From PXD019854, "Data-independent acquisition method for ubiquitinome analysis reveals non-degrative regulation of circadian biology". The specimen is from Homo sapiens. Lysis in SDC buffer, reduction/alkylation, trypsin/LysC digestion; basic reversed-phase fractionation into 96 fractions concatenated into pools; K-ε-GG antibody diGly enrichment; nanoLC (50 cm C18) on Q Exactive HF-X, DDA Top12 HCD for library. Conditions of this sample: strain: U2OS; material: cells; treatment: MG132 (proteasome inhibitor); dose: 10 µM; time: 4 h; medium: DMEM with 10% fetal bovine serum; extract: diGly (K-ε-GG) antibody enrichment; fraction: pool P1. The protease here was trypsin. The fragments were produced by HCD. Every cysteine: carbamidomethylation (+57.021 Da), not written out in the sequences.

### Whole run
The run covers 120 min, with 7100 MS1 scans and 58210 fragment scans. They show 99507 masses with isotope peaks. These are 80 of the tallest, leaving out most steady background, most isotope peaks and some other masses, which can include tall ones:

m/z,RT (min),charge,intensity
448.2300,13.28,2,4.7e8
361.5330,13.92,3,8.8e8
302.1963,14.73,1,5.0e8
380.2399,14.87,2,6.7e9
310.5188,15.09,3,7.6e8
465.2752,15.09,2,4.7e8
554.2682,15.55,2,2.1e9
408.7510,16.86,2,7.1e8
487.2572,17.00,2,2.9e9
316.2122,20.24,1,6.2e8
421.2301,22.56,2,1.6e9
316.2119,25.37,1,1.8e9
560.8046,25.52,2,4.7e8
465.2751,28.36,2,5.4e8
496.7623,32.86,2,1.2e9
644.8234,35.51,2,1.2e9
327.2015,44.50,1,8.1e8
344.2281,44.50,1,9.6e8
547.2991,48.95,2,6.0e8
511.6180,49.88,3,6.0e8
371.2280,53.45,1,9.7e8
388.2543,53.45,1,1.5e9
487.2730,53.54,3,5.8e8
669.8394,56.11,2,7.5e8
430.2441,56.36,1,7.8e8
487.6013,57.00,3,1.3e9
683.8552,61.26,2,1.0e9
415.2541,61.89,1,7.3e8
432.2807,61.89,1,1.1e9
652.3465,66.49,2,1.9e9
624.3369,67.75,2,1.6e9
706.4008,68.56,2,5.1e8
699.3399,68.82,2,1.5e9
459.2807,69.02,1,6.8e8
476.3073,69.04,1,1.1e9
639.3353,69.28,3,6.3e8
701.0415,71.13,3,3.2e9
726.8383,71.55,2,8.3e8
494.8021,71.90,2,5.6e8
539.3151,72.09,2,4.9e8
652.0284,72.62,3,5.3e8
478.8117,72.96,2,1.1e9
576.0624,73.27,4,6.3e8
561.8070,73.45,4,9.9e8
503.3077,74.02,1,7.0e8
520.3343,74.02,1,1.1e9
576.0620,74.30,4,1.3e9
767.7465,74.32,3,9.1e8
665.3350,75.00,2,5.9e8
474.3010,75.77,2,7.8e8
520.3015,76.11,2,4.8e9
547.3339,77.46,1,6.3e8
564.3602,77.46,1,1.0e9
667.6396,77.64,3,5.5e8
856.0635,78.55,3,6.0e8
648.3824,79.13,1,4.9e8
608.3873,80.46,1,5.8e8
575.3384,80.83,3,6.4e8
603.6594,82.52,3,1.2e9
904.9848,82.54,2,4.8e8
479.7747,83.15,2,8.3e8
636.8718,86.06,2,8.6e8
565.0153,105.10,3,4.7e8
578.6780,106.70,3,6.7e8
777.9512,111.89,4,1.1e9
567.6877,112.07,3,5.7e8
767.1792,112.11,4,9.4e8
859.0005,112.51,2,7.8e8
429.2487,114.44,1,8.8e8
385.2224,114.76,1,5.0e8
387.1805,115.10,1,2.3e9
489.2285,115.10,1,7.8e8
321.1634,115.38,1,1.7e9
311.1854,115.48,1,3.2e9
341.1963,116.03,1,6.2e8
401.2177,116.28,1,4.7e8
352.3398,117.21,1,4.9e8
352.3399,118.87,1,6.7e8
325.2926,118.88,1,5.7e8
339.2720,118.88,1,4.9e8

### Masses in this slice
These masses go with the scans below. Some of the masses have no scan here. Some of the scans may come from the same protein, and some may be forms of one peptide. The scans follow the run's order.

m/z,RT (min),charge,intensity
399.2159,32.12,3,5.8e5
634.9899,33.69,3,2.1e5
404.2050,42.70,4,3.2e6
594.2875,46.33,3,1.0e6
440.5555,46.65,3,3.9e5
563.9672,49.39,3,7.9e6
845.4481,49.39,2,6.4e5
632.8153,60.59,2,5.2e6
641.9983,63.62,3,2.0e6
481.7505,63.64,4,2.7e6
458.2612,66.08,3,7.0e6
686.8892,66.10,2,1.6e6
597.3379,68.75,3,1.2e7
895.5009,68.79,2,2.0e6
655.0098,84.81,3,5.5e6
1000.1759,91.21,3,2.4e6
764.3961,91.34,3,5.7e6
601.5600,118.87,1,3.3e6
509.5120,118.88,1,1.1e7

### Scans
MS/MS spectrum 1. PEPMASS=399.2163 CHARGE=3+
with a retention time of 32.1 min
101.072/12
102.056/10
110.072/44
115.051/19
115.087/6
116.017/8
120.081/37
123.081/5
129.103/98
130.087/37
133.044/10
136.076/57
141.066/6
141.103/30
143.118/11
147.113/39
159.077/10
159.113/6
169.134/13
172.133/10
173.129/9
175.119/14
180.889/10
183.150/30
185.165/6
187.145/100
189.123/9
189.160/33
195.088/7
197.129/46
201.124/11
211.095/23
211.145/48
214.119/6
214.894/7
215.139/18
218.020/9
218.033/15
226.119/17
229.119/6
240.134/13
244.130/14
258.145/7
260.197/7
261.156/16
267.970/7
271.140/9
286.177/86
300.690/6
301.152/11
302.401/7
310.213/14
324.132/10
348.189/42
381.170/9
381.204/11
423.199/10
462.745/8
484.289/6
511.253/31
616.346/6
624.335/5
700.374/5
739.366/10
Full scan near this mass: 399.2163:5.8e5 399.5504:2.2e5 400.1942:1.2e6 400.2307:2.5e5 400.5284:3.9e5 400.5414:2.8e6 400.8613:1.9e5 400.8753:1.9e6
Shortlist: {"TLK[GG]DLYSNK": 0.99}
Peak labels: 147.113 is y1 +K, 261.156 is y2 +N, 348.189 is y3 +S, 511.253 is y4 +Y, 624.335 is y5 +L, 739.366 is y6 +D, 215.139 is b2 +TL, 129.103 is y1-H2O, 130.087 is y1-NH3, 244.130 is y2-NH3, 197.129 is b2-H2O, 187.145 is a2, 136.076 is imm Y

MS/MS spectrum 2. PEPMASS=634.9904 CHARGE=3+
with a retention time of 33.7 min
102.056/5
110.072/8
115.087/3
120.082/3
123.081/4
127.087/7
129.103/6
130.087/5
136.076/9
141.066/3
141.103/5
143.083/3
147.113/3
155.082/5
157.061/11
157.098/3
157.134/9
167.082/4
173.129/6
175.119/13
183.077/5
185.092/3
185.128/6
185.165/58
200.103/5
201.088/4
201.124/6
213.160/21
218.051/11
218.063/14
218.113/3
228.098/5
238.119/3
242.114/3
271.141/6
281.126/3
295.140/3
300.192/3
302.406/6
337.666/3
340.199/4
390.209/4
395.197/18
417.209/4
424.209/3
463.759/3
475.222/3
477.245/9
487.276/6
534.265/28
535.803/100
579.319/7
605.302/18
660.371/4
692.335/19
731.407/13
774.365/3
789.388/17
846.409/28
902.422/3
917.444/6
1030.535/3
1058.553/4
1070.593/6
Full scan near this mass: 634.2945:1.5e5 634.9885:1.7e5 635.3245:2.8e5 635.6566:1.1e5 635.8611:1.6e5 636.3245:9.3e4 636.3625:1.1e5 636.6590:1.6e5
Shortlist: {"LVSSK[GG]EDLAGPSAGSGSAR": 0.99}
Peak labels: 175.119 is y1 +R, 390.209 is y4 +GSA, 477.245 is y5 +S, 534.265 is y6 +G, 605.302 is y7 +A, 692.335 is y8 +S, 789.388 is y9 +P, 395.197 is y9(2+), 846.409 is y10 +G, 917.444 is y11 +A, 1030.535 is y12 +L, 213.160 is b2 +LV, 300.192 is b3 +S, 337.666 is y8-H2O(2+), 185.165 is a2, 127.087 is internal-GP-CO, 155.082 is internal-GP, 157.098 is internal-PS-CO, 157.134 is internal-LA-CO, 167.082 is internal-PS-H2O, 185.092 is internal-PS, 185.128 is internal-LA, 242.114 is internal-GPS, 417.209 is internal-SSK[GG], 102.056 is imm E

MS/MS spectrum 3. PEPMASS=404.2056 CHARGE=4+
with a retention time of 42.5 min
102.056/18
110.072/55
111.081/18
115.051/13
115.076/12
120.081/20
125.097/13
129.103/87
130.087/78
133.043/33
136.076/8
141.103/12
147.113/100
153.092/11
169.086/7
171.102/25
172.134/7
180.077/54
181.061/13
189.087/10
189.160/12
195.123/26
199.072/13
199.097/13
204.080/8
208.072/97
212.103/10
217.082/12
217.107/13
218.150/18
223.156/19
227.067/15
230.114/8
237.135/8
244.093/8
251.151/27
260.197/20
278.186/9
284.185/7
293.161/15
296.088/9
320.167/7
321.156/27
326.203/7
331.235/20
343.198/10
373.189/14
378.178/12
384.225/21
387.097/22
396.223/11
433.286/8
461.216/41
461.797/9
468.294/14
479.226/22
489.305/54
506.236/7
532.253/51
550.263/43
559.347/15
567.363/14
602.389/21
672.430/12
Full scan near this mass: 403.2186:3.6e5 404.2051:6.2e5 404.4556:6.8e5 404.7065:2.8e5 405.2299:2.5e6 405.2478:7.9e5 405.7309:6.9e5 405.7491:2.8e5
Shortlist: {"EDCASELK[GG]VHLAK": 0.99}
Peak labels: 147.113 is y1 +K, 218.150 is y2 +A, 331.235 is y3 +L, 468.294 is y4 +H, 567.363 is y5 +V, 284.185 is y5(2+), 461.797 is y7(2+) +LK[GG], 129.103 is y1-H2O, 130.087 is y1-NH3, 227.067 is b2-H2O, 387.097 is b3-H2O, 102.056 is a1, 217.082 is a2, 110.072 is imm H, 133.043 is imm C(cam)

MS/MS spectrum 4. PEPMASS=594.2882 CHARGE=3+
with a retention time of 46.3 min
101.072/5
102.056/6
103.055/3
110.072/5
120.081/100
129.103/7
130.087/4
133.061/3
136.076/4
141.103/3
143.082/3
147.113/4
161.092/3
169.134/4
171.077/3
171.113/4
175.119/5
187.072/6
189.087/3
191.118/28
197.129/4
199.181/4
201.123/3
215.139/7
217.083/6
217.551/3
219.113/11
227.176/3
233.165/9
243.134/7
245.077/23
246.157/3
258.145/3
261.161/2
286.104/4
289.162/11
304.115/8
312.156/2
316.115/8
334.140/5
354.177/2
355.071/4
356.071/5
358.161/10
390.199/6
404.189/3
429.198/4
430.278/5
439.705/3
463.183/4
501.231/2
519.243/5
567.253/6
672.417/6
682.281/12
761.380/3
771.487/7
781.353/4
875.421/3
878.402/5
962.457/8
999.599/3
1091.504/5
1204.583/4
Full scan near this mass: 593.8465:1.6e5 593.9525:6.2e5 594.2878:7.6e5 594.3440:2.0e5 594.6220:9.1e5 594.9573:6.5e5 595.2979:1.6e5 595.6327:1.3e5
Shortlist: {"FADEILESNK[GG]ENEK picked at isotope +1": 0.99}
Peak labels: 147.113 is y1 +K, 390.199 is y3 +NE, 519.243 is y4 +E, 761.380 is y5 +K[GG], 875.421 is y6 +N, 962.457 is y7 +S, 1091.504 is y8 +E, 1204.583 is y9 +L, 219.113 is b2 +FA, 334.140 is b3 +D, 463.183 is b4 +E, 129.103 is y1-H2O, 130.087 is y1-NH3, 258.145 is y2-H2O, 501.231 is y4-H2O, 191.118 is a2, 187.072 is internal-AD, 189.087 is internal-ES-CO, 199.181 is internal-IL-CO, 215.139 is internal-EI-CO, 217.083 is internal-ES, 227.176 is internal-IL, 243.134 is internal-EI, 245.077 is internal-DE, 316.115 is internal-ADE, 358.161 is internal-DEI, 429.198 is internal-ADEI, 102.056 is imm E, 120.081 is imm F

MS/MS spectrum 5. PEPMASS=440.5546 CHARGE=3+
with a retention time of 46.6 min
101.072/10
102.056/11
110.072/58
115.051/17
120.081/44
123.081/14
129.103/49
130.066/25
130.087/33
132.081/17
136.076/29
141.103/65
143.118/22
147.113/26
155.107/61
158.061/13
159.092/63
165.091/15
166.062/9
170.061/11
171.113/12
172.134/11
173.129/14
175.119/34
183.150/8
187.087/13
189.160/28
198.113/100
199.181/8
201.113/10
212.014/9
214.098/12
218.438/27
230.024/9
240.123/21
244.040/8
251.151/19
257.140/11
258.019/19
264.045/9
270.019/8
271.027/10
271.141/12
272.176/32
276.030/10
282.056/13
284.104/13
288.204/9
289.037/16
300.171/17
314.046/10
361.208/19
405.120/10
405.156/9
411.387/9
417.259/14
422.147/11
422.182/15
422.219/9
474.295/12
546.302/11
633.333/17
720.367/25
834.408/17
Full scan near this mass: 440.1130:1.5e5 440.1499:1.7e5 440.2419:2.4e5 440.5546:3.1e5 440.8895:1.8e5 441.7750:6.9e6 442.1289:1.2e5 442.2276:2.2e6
Shortlist: {"LWWNSSEK[GG]R": 0.98}
Peak labels: 175.119 is y1 +R, 417.259 is y2 +K[GG], 546.302 is y3 +E, 633.333 is y4 +S, 720.367 is y5 +S, 834.408 is y6 +N, 300.171 is b2 +LW, 272.176 is a2, 102.056 is imm E, 159.092 is imm W

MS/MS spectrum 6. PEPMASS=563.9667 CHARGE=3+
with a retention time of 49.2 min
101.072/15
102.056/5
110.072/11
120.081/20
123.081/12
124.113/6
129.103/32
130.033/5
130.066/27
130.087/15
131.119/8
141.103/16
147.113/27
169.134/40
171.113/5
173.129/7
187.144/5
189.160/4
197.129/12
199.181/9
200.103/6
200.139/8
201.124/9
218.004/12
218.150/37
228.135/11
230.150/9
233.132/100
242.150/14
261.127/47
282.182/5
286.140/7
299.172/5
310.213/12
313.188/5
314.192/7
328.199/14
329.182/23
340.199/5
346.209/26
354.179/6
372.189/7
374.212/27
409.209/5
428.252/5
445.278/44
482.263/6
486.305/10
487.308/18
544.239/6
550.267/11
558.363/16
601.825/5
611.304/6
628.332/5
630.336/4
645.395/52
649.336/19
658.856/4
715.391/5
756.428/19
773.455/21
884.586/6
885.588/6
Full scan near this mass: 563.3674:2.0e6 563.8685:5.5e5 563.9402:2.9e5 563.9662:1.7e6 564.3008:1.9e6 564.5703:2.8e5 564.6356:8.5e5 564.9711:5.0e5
Shortlist: {"M[Oxidation]LLGDEK[GG]QSIVQAK": 0.99}
Peak labels: 147.113 is y1 +K, 218.150 is y2 +A, 346.209 is y3 +Q, 445.278 is y4 +V, 558.363 is y5 +I, 645.395 is y6 +S, 773.455 is y7 +Q, 630.336 is y10(2+) +DEK[GG], 715.391 is y12(2+) +LG, 261.127 is b2 +M[Oxidation]L, 374.212 is b3 +L, 129.103 is y1-H2O, 130.087 is y1-NH3, 200.139 is y2-H2O, 201.124 is y2-NH3, 328.199 is y3-H2O, 329.182 is y3-NH3, 428.252 is y4-NH3, 756.428 is y7-NH3, 197.129 is b2-CH4SO, 310.213 is b3-CH4SO, 482.263 is b5-CH4SO, 611.304 is b6-CH4SO, 233.132 is a2, 171.113 is internal-LG, 200.103 is internal-QA, 228.135 is internal-VQ, 286.140 is internal-LGD, 299.172 is internal-VQA, 354.179 is internal-EK[GG]-H2O, 372.189 is internal-EK[GG], 544.239 is internal-GDEK[GG], 101.072 is imm Q, 102.056 is imm E

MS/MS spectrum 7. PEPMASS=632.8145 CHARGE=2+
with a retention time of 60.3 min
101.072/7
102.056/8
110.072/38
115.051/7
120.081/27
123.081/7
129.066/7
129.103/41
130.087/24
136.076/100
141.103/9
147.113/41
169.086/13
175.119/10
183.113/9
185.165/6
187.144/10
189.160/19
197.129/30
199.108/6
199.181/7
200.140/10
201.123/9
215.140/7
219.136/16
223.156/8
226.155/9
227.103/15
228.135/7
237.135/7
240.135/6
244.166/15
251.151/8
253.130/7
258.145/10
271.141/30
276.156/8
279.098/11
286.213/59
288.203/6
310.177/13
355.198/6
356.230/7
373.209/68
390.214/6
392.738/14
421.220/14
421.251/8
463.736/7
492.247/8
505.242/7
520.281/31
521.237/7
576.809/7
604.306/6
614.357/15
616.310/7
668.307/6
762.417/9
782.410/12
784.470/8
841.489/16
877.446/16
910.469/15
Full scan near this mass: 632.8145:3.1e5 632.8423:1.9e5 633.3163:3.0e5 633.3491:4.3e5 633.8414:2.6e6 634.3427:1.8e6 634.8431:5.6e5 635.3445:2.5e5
Shortlist: {"[Gln->pyro-Glu]-QIYDK[GG]FPEK": 0.99}
Peak labels: 147.113 is y1 +K, 276.156 is y2 +E, 373.209 is y3 +P, 520.281 is y4 +F, 762.417 is y5 +K[GG], 877.446 is y6 +D, 129.103 is y1-H2O, 130.087 is y1-NH3, 258.145 is y2-H2O, 355.198 is y3-H2O, 197.129 is a2, 505.242 is internal-DK[GG]F, 521.237 is internal-YDK[GG], 616.310 is internal-K[GG]FPE, 668.307 is internal-YDK[GG]F, 101.072 is imm Q, 102.056 is imm E, 120.081 is imm F, 136.076 is imm Y

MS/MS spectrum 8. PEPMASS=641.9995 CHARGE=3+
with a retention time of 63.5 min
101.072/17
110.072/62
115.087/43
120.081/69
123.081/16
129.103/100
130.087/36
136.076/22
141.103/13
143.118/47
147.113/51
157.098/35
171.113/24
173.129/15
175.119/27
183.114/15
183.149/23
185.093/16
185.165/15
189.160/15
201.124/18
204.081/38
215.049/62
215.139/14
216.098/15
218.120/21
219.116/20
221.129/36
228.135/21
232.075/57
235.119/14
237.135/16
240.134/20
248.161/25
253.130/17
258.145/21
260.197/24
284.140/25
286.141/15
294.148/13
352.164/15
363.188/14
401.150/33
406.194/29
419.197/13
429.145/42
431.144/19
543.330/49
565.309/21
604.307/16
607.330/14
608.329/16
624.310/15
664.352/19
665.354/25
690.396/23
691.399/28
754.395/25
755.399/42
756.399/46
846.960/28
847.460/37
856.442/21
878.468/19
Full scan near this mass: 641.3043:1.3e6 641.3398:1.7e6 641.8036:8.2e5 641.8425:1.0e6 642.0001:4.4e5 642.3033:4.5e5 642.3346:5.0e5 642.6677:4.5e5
Shortlist: {"ACPSSDK[GG]HALVTPWLK": 0.90}
Peak labels: 147.113 is y1 +K, 260.197 is y2 +L, 543.330 is y4 +PW, 846.960 is y14(2+), 232.075 is b2 +AC, 129.103 is y1-H2O, 130.087 is y1-NH3, 204.081 is a2, 110.072 is imm H, 847.460 is y14(2+) iso1

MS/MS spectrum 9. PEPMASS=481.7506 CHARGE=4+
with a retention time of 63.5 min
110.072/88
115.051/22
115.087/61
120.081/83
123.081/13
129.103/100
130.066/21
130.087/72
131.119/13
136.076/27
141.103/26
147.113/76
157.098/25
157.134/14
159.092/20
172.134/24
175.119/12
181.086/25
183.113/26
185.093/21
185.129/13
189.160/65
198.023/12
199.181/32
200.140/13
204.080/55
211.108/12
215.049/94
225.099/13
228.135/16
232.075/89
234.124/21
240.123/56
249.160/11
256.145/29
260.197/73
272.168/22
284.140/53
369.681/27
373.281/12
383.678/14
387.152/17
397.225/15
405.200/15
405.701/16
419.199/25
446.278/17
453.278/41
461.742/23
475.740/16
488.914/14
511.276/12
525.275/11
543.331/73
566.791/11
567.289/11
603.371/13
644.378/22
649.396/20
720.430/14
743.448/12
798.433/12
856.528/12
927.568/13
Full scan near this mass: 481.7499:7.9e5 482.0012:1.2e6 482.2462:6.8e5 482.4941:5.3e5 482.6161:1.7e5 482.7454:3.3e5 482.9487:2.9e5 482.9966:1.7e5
Same neutral mass as scan 8, at another charge and at about the same time. Recurring here: scan 8's b2, y1, y2 and y4.
Shortlist: {"ACPSSDK[GG]HALVTPWLK": 0.99}
Peak labels: 147.113 is y1 +K, 260.197 is y2 +L, 446.278 is y3 +W, 543.331 is y4 +P, 272.168 is y4(2+), 644.378 is y5 +T, 743.448 is y6 +V, 856.528 is y7 +L, 927.568 is y8 +A, 798.433 is y13(2+), 232.075 is b2 +AC, 129.103 is y1-H2O, 130.087 is y1-NH3, 204.080 is a2, 387.152 is internal-PSSD, 397.225 is internal-PWL, 110.072 is imm H, 159.092 is imm W

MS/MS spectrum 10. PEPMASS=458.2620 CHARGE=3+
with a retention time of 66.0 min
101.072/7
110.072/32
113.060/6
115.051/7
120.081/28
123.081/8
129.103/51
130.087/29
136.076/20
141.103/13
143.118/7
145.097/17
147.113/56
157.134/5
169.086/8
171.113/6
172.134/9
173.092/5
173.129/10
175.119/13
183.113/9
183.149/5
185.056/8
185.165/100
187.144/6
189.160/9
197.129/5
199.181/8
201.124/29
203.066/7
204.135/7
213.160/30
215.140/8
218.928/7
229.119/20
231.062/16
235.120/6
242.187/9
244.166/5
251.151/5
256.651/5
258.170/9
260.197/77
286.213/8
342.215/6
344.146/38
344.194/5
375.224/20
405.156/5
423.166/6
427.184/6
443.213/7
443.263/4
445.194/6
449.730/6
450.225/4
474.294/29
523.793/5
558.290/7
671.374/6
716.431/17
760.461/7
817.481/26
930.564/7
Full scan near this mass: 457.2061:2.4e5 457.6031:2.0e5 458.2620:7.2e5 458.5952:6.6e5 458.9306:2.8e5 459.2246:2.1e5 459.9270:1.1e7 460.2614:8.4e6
Shortlist: {"VLDDLTK[GG]VDLK": 0.99}
Peak labels: 147.113 is y1 +K, 260.197 is y2 +L, 375.224 is y3 +D, 474.294 is y4 +V, 716.431 is y5 +K[GG], 817.481 is y6 +T, 930.564 is y7 +L, 213.160 is b2 +VL, 443.213 is b4 +DD, 129.103 is y1-H2O, 130.087 is y1-NH3, 242.187 is y2-H2O, 185.165 is a2, 187.144 is internal-LT-CO, 197.129 is internal-LT-H2O, 201.124 is internal-LD-CO, 203.066 is internal-DD-CO, 215.140 is internal-LT, 229.119 is internal-LD, 231.062 is internal-DD, 342.215 is internal-K[GG]V, 344.146 is internal-LDD, 344.194 is internal-TK[GG], 443.263 is internal-TK[GG]V, 445.194 is internal-DDLT, 558.290 is internal-TK[GG]VD

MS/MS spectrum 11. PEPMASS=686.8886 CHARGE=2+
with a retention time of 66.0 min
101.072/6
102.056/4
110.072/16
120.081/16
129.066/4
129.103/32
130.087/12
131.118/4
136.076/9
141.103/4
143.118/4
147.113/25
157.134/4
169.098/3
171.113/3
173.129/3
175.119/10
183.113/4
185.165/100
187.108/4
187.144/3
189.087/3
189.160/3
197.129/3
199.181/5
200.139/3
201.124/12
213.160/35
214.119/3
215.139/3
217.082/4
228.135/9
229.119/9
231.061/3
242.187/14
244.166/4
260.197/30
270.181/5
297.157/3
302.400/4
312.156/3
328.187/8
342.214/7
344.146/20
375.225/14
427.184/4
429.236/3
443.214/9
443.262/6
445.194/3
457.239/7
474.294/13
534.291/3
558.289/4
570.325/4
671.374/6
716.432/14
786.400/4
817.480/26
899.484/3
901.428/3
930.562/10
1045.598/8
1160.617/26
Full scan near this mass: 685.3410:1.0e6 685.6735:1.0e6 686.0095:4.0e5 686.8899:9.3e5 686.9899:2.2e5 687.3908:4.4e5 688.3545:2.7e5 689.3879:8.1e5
Same neutral mass as scan 10, at another charge and at about the same time. Recurring here: that scan's b4, y1, y2, y3, y4, y5, y6 and y7.
Shortlist: {"VLDDLTK[GG]VDLK": 0.99}
Peak labels: 147.113 is y1 +K, 260.197 is y2 +L, 375.225 is y3 +D, 474.294 is y4 +V, 716.432 is y5 +K[GG], 817.480 is y6 +T, 930.562 is y7 +L, 1045.598 is y8 +D, 1160.617 is y9 +D, 213.160 is b2 +VL, 328.187 is b3 +D, 443.214 is b4 +D, 899.484 is b7 +LTK[GG], 129.103 is y1-H2O, 130.087 is y1-NH3, 242.187 is y2-H2O, 185.165 is a2, 187.144 is internal-LT-CO, 197.129 is internal-LT-H2O, 201.124 is internal-LD-CO, 215.139 is internal-LT, 229.119 is internal-LD, 231.061 is internal-DD, 342.214 is internal-K[GG]V, 344.146 is internal-LDD, 443.262 is internal-TK[GG]V, 445.194 is internal-DDLT, 457.239 is internal-K[GG]VD, 558.289 is internal-TK[GG]VD, 570.325 is internal-K[GG]VDL

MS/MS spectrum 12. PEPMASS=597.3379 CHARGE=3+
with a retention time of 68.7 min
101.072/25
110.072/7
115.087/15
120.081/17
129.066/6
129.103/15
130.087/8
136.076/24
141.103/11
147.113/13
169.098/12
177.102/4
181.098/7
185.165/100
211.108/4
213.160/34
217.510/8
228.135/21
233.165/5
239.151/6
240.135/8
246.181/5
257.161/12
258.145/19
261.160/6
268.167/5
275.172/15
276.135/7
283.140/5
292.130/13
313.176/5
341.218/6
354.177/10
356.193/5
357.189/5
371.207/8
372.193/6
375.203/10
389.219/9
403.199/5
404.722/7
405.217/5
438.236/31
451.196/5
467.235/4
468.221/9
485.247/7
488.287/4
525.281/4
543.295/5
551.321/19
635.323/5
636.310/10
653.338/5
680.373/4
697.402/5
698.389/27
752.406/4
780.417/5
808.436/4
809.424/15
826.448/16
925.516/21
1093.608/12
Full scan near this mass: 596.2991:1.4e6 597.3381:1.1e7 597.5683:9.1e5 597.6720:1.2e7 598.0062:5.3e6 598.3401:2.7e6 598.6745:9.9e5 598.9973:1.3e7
Shortlist: {"LVQK[GG]NPAVQFLYQK": 0.99}
Peak labels: 147.113 is y1 +K, 275.172 is y2 +Q, 438.236 is y3 +Y, 551.321 is y4 +L, 698.389 is y5 +F, 826.448 is y6 +Q, 925.516 is y7 +V, 1093.608 is y9 +PA, 213.160 is b2 +LV, 341.218 is b3 +Q, 697.402 is b5 +K[GG]N, 129.103 is y1-H2O, 130.087 is y1-NH3, 257.161 is y2-H2O, 258.145 is y2-NH3, 211.108 is y3-NH3(2+), 809.424 is y6-NH3, 405.217 is y6-NH3(2+), 680.373 is b5-NH3, 389.219 is b6-NH3(2+), 185.165 is a2, 141.103 is internal-PA-CO, 169.098 is internal-PA, 228.135 is internal-VQ, 233.165 is internal-FL-CO, 261.160 is internal-FL, 268.167 is internal-PAV, 276.135 is internal-QF, 283.140 is internal-NPA, 292.130 is internal-YQ, 357.189 is internal-K[GG]N, 371.207 is internal-QK[GG], 375.203 is internal-VQF, 485.247 is internal-QK[GG]N, 488.287 is internal-VQFL, 525.281 is internal-K[GG]NPA, 543.295 is internal-PAVQF, 101.072 is imm Q, 120.081 is imm F, 136.076 is imm Y

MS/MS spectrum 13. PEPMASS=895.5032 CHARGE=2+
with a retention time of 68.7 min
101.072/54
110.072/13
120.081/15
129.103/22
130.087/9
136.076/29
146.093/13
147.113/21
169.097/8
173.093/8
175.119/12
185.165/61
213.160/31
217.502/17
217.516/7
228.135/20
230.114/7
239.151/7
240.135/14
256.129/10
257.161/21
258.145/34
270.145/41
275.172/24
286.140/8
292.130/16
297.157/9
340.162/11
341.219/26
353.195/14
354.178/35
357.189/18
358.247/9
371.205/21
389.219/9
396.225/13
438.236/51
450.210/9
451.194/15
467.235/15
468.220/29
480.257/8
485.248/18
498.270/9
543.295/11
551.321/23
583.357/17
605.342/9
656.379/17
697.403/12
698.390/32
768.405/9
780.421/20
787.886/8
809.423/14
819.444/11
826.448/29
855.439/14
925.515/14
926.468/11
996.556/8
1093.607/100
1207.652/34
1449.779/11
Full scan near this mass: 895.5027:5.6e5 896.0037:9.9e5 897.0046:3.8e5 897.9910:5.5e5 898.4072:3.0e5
The same neutral mass as scan 12, at another charge and at about the same time. Recurring here: scan 12's y1, y2, y3, y4, y5, y6, y7 and y9.
Shortlist: {"LVQK[GG]NPAVQFLYQK": 0.99}
Peak labels: 147.113 is y1 +K, 275.172 is y2 +Q, 438.236 is y3 +Y, 551.321 is y4 +L, 698.390 is y5 +F, 826.448 is y6 +Q, 925.515 is y7 +V, 996.556 is y8 +A, 1093.607 is y9 +P, 1207.652 is y10 +N, 1449.779 is y11 +K[GG], 213.160 is b2 +LV, 341.219 is b3 +Q, 583.357 is b4 +K[GG], 697.403 is b5 +N, 129.103 is y1-H2O, 130.087 is y1-NH3, 257.161 is y2-H2O, 258.145 is y2-NH3, 809.423 is y6-NH3, 185.165 is a2, 169.097 is internal-PA, 228.135 is internal-VQ, 292.130 is internal-YQ, 357.189 is internal-K[GG]N, 371.205 is internal-QK[GG], 389.219 is internal-QFL, 396.225 is internal-PAVQ, 485.248 is internal-QK[GG]N, 543.295 is internal-PAVQF, 656.379 is internal-PAVQFL, 101.072 is imm Q, 120.081 is imm F, 136.076 is imm Y

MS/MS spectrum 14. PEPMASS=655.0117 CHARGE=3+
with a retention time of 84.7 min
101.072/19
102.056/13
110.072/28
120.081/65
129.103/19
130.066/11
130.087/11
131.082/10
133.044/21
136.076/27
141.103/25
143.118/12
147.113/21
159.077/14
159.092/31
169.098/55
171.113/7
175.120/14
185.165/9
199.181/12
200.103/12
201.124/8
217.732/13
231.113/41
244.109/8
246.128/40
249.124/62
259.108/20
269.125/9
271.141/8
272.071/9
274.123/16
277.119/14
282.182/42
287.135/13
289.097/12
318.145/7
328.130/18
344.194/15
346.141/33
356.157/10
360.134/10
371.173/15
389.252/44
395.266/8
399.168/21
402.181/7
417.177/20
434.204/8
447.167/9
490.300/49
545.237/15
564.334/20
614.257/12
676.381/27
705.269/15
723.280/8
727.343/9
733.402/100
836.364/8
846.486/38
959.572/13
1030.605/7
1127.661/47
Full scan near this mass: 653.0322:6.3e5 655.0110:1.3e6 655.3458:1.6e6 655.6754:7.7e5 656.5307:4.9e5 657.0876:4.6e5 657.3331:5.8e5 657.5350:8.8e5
Shortlist: {"EFSAQCIPALLGWTK[GG]K": 0.99}
Peak labels: 147.113 is y1 +K, 389.252 is y2 +K[GG], 490.300 is y3 +T, 676.381 is y4 +W, 733.402 is y5 +G, 846.486 is y6 +L, 959.572 is y7 +L, 1030.605 is y8 +A, 1127.661 is y9 +P, 564.334 is y9(2+), 277.119 is b2 +EF, 723.280 is b6, 836.364 is b7 +I, 129.103 is y1-H2O, 130.087 is y1-NH3, 259.108 is b2-H2O, 346.141 is b3-H2O, 417.177 is b4-H2O, 545.237 is b5-H2O, 705.269 is b6-H2O, 102.056 is a1, 249.124 is a2, 131.082 is internal-SA-CO, 141.103 is internal-PA-CO, 143.118 is internal-LG-CO, 159.077 is internal-SA, 169.098 is internal-PA, 171.113 is internal-LG, 200.103 is internal-AQ, 244.109 is internal-GW, 246.128 is internal-CI-CO, 269.125 is internal-SAQ-H2O, 274.123 is internal-CI, 282.182 is internal-IPA, 287.135 is internal-SAQ, 289.097 is internal-QC, 344.194 is internal-TK[GG], 360.134 is internal-AQC, 395.266 is internal-IPAL, 402.181 is internal-QCI, 434.204 is internal-FSAQ, 447.167 is internal-SAQC, 101.072 is imm Q, 120.081 is imm F, 133.044 is imm C(cam), 159.092 is imm W

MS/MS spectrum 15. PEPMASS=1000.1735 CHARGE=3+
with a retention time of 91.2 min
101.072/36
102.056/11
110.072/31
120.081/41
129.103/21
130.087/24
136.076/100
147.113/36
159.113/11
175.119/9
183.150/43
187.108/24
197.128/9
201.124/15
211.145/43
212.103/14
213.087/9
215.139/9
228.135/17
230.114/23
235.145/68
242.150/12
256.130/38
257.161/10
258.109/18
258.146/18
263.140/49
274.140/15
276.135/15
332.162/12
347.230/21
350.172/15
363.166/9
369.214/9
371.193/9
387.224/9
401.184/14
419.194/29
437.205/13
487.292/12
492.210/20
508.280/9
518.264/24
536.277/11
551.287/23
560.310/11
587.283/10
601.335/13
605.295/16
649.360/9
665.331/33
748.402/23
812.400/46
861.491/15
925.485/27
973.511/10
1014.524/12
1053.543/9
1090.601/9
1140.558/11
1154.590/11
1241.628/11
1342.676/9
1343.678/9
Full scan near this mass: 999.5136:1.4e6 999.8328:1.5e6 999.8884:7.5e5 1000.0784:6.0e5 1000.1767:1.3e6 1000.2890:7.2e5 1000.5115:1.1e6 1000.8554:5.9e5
Shortlist: {"YVSSVLSFQEISSVQTSTQLFNGM[Oxidation]TVK picked at isotope +2": 0.98}
Peak labels: 147.113 is y1 +K, 347.230 is y3 +TV, 551.287 is y5 +GM[Oxidation], 665.331 is y6 +N, 812.400 is y7 +F, 925.485 is y8 +L, 1053.543 is y9 +Q, 1154.590 is y10 +T, 1241.628 is y11 +S, 1342.676 is y12 +T, 263.140 is b2 +YV, 350.172 is b3 +S, 437.205 is b4 +S, 536.277 is b5 +V, 649.360 is b6 +L, 1140.558 is b10, 129.103 is y1-H2O, 130.087 is y1-NH3, 487.292 is y5-CH4SO, 601.335 is y6-CH4SO, 748.402 is y7-CH4SO, 861.491 is y8-CH4SO, 332.162 is b3-H2O, 419.194 is b4-H2O, 518.264 is b5-H2O, 235.145 is a2, 508.280 is a5, 159.113 is internal-VS-CO, 187.108 is internal-VS, 201.124 is internal-LS, 212.103 is internal-QT-H2O, 228.135 is internal-VQ, 230.114 is internal-QT, 242.150 is internal-QL, 256.130 is internal-VSS-H2O, 258.109 is internal-QE, 274.140 is internal-VSS, 276.135 is internal-FQ, 363.166 is internal-SFQ, 371.193 is internal-QEI, 387.224 is internal-SSVL, 492.210 is internal-SFQE, 101.072 is imm Q, 102.056 is imm E, 120.081 is imm F, 136.076 is imm Y, 1343.678 is y12 iso1

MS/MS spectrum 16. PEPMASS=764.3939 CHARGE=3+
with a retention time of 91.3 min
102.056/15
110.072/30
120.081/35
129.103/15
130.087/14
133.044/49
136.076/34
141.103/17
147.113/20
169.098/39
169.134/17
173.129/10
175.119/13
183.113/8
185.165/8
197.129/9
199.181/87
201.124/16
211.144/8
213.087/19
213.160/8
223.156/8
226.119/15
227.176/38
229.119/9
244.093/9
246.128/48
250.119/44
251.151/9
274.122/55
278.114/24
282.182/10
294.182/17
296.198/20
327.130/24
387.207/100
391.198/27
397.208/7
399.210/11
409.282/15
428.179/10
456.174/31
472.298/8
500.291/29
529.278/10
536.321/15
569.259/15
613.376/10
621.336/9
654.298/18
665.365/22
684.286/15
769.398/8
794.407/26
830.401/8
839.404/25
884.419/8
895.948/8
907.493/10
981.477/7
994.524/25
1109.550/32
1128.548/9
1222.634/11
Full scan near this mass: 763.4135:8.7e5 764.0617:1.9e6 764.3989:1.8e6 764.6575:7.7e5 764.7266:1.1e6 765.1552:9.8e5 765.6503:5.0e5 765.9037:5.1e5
Shortlist: {"LLCLLPDNELDSLEEK[GG]FK picked at isotope +1": 0.99}
Peak labels: 147.113 is y1 +K, 294.182 is y2 +F, 536.321 is y3 +K[GG], 665.365 is y4 +E, 794.407 is y5 +E, 907.493 is y6 +L, 994.524 is y7 +S, 1109.550 is y8 +D, 1222.634 is y9 +L, 839.404 is y13(2+), 895.948 is y14(2+) +L, 227.176 is b2 +LL, 387.207 is b3 +C, 500.291 is b4 +L, 613.376 is b5 +L, 129.103 is y1-H2O, 130.087 is y1-NH3, 830.401 is y13-H2O(2+), 199.181 is a2, 472.298 is a4, 173.129 is internal-SL-CO, 183.113 is internal-SL-H2O, 201.124 is internal-SL, 211.144 is internal-LP, 213.087 is internal-PD, 229.119 is internal-LD, 244.093 is internal-NE, 246.128 is internal-LC-CO, 274.122 is internal-LC, 327.130 is internal-PDN, 456.174 is internal-PDNE, 569.259 is internal-PDNEL, 684.286 is internal-PDNELD, 102.056 is imm E, 120.081 is imm F, 133.044 is imm C(cam)

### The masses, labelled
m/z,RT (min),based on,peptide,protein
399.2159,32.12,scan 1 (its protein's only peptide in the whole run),TLK[GG]DLYSNK,ATF1 (rests on one peptide)
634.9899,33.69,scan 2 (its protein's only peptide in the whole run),LVSSK[GG]EDLAGPSAGSGSAR,RALGPS1 (rests on one peptide)
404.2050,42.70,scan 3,EDCASELK[GG]VHLAK,CENPM
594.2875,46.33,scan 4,FADEILESNK[GG]ENEK picked at isotope +1,LTN1
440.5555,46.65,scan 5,LWWNSSEK[GG]R,LTN1
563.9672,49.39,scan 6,M[Oxidation]LLGDEK[GG]QSIVQAK,LTN1
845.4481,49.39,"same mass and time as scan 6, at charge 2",M[Oxidation]LLGDEK[GG]QSIVQAK,LTN1
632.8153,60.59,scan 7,[Gln->pyro-Glu]-QIYDK[GG]FPEK,TEAD3 (or a close relative)
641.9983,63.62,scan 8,ACPSSDK[GG]HALVTPWLK,LTN1
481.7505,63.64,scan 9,ACPSSDK[GG]HALVTPWLK,LTN1
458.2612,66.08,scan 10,VLDDLTK[GG]VDLK,LTN1
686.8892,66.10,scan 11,VLDDLTK[GG]VDLK,LTN1
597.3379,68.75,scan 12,LVQK[GG]NPAVQFLYQK,LTN1
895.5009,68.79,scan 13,LVQK[GG]NPAVQFLYQK,LTN1
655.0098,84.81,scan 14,EFSAQCIPALLGWTK[GG]K,LTN1
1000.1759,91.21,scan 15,YVSSVLSFQEISSVQTSTQLFNGM[Oxidation]TVK picked at isotope +2,LTN1
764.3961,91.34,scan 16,LLCLLPDNELDSLEEK[GG]FK picked at isotope +1,LTN1
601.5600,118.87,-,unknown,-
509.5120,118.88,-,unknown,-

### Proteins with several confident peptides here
- Scans 4, 5, 6, 8, 9, 10, 11, 12, 13, 14, 15 and 16: 9 peptides of E3 ubiquitin-protein ligase listerin (LTN1, O94822). These scans cover residues 235-252, 541-554, 632-645, 652-665, 701-711, 722-737, 1141-1156, 1581-1589 and 1601-1627 of its 1766 residues.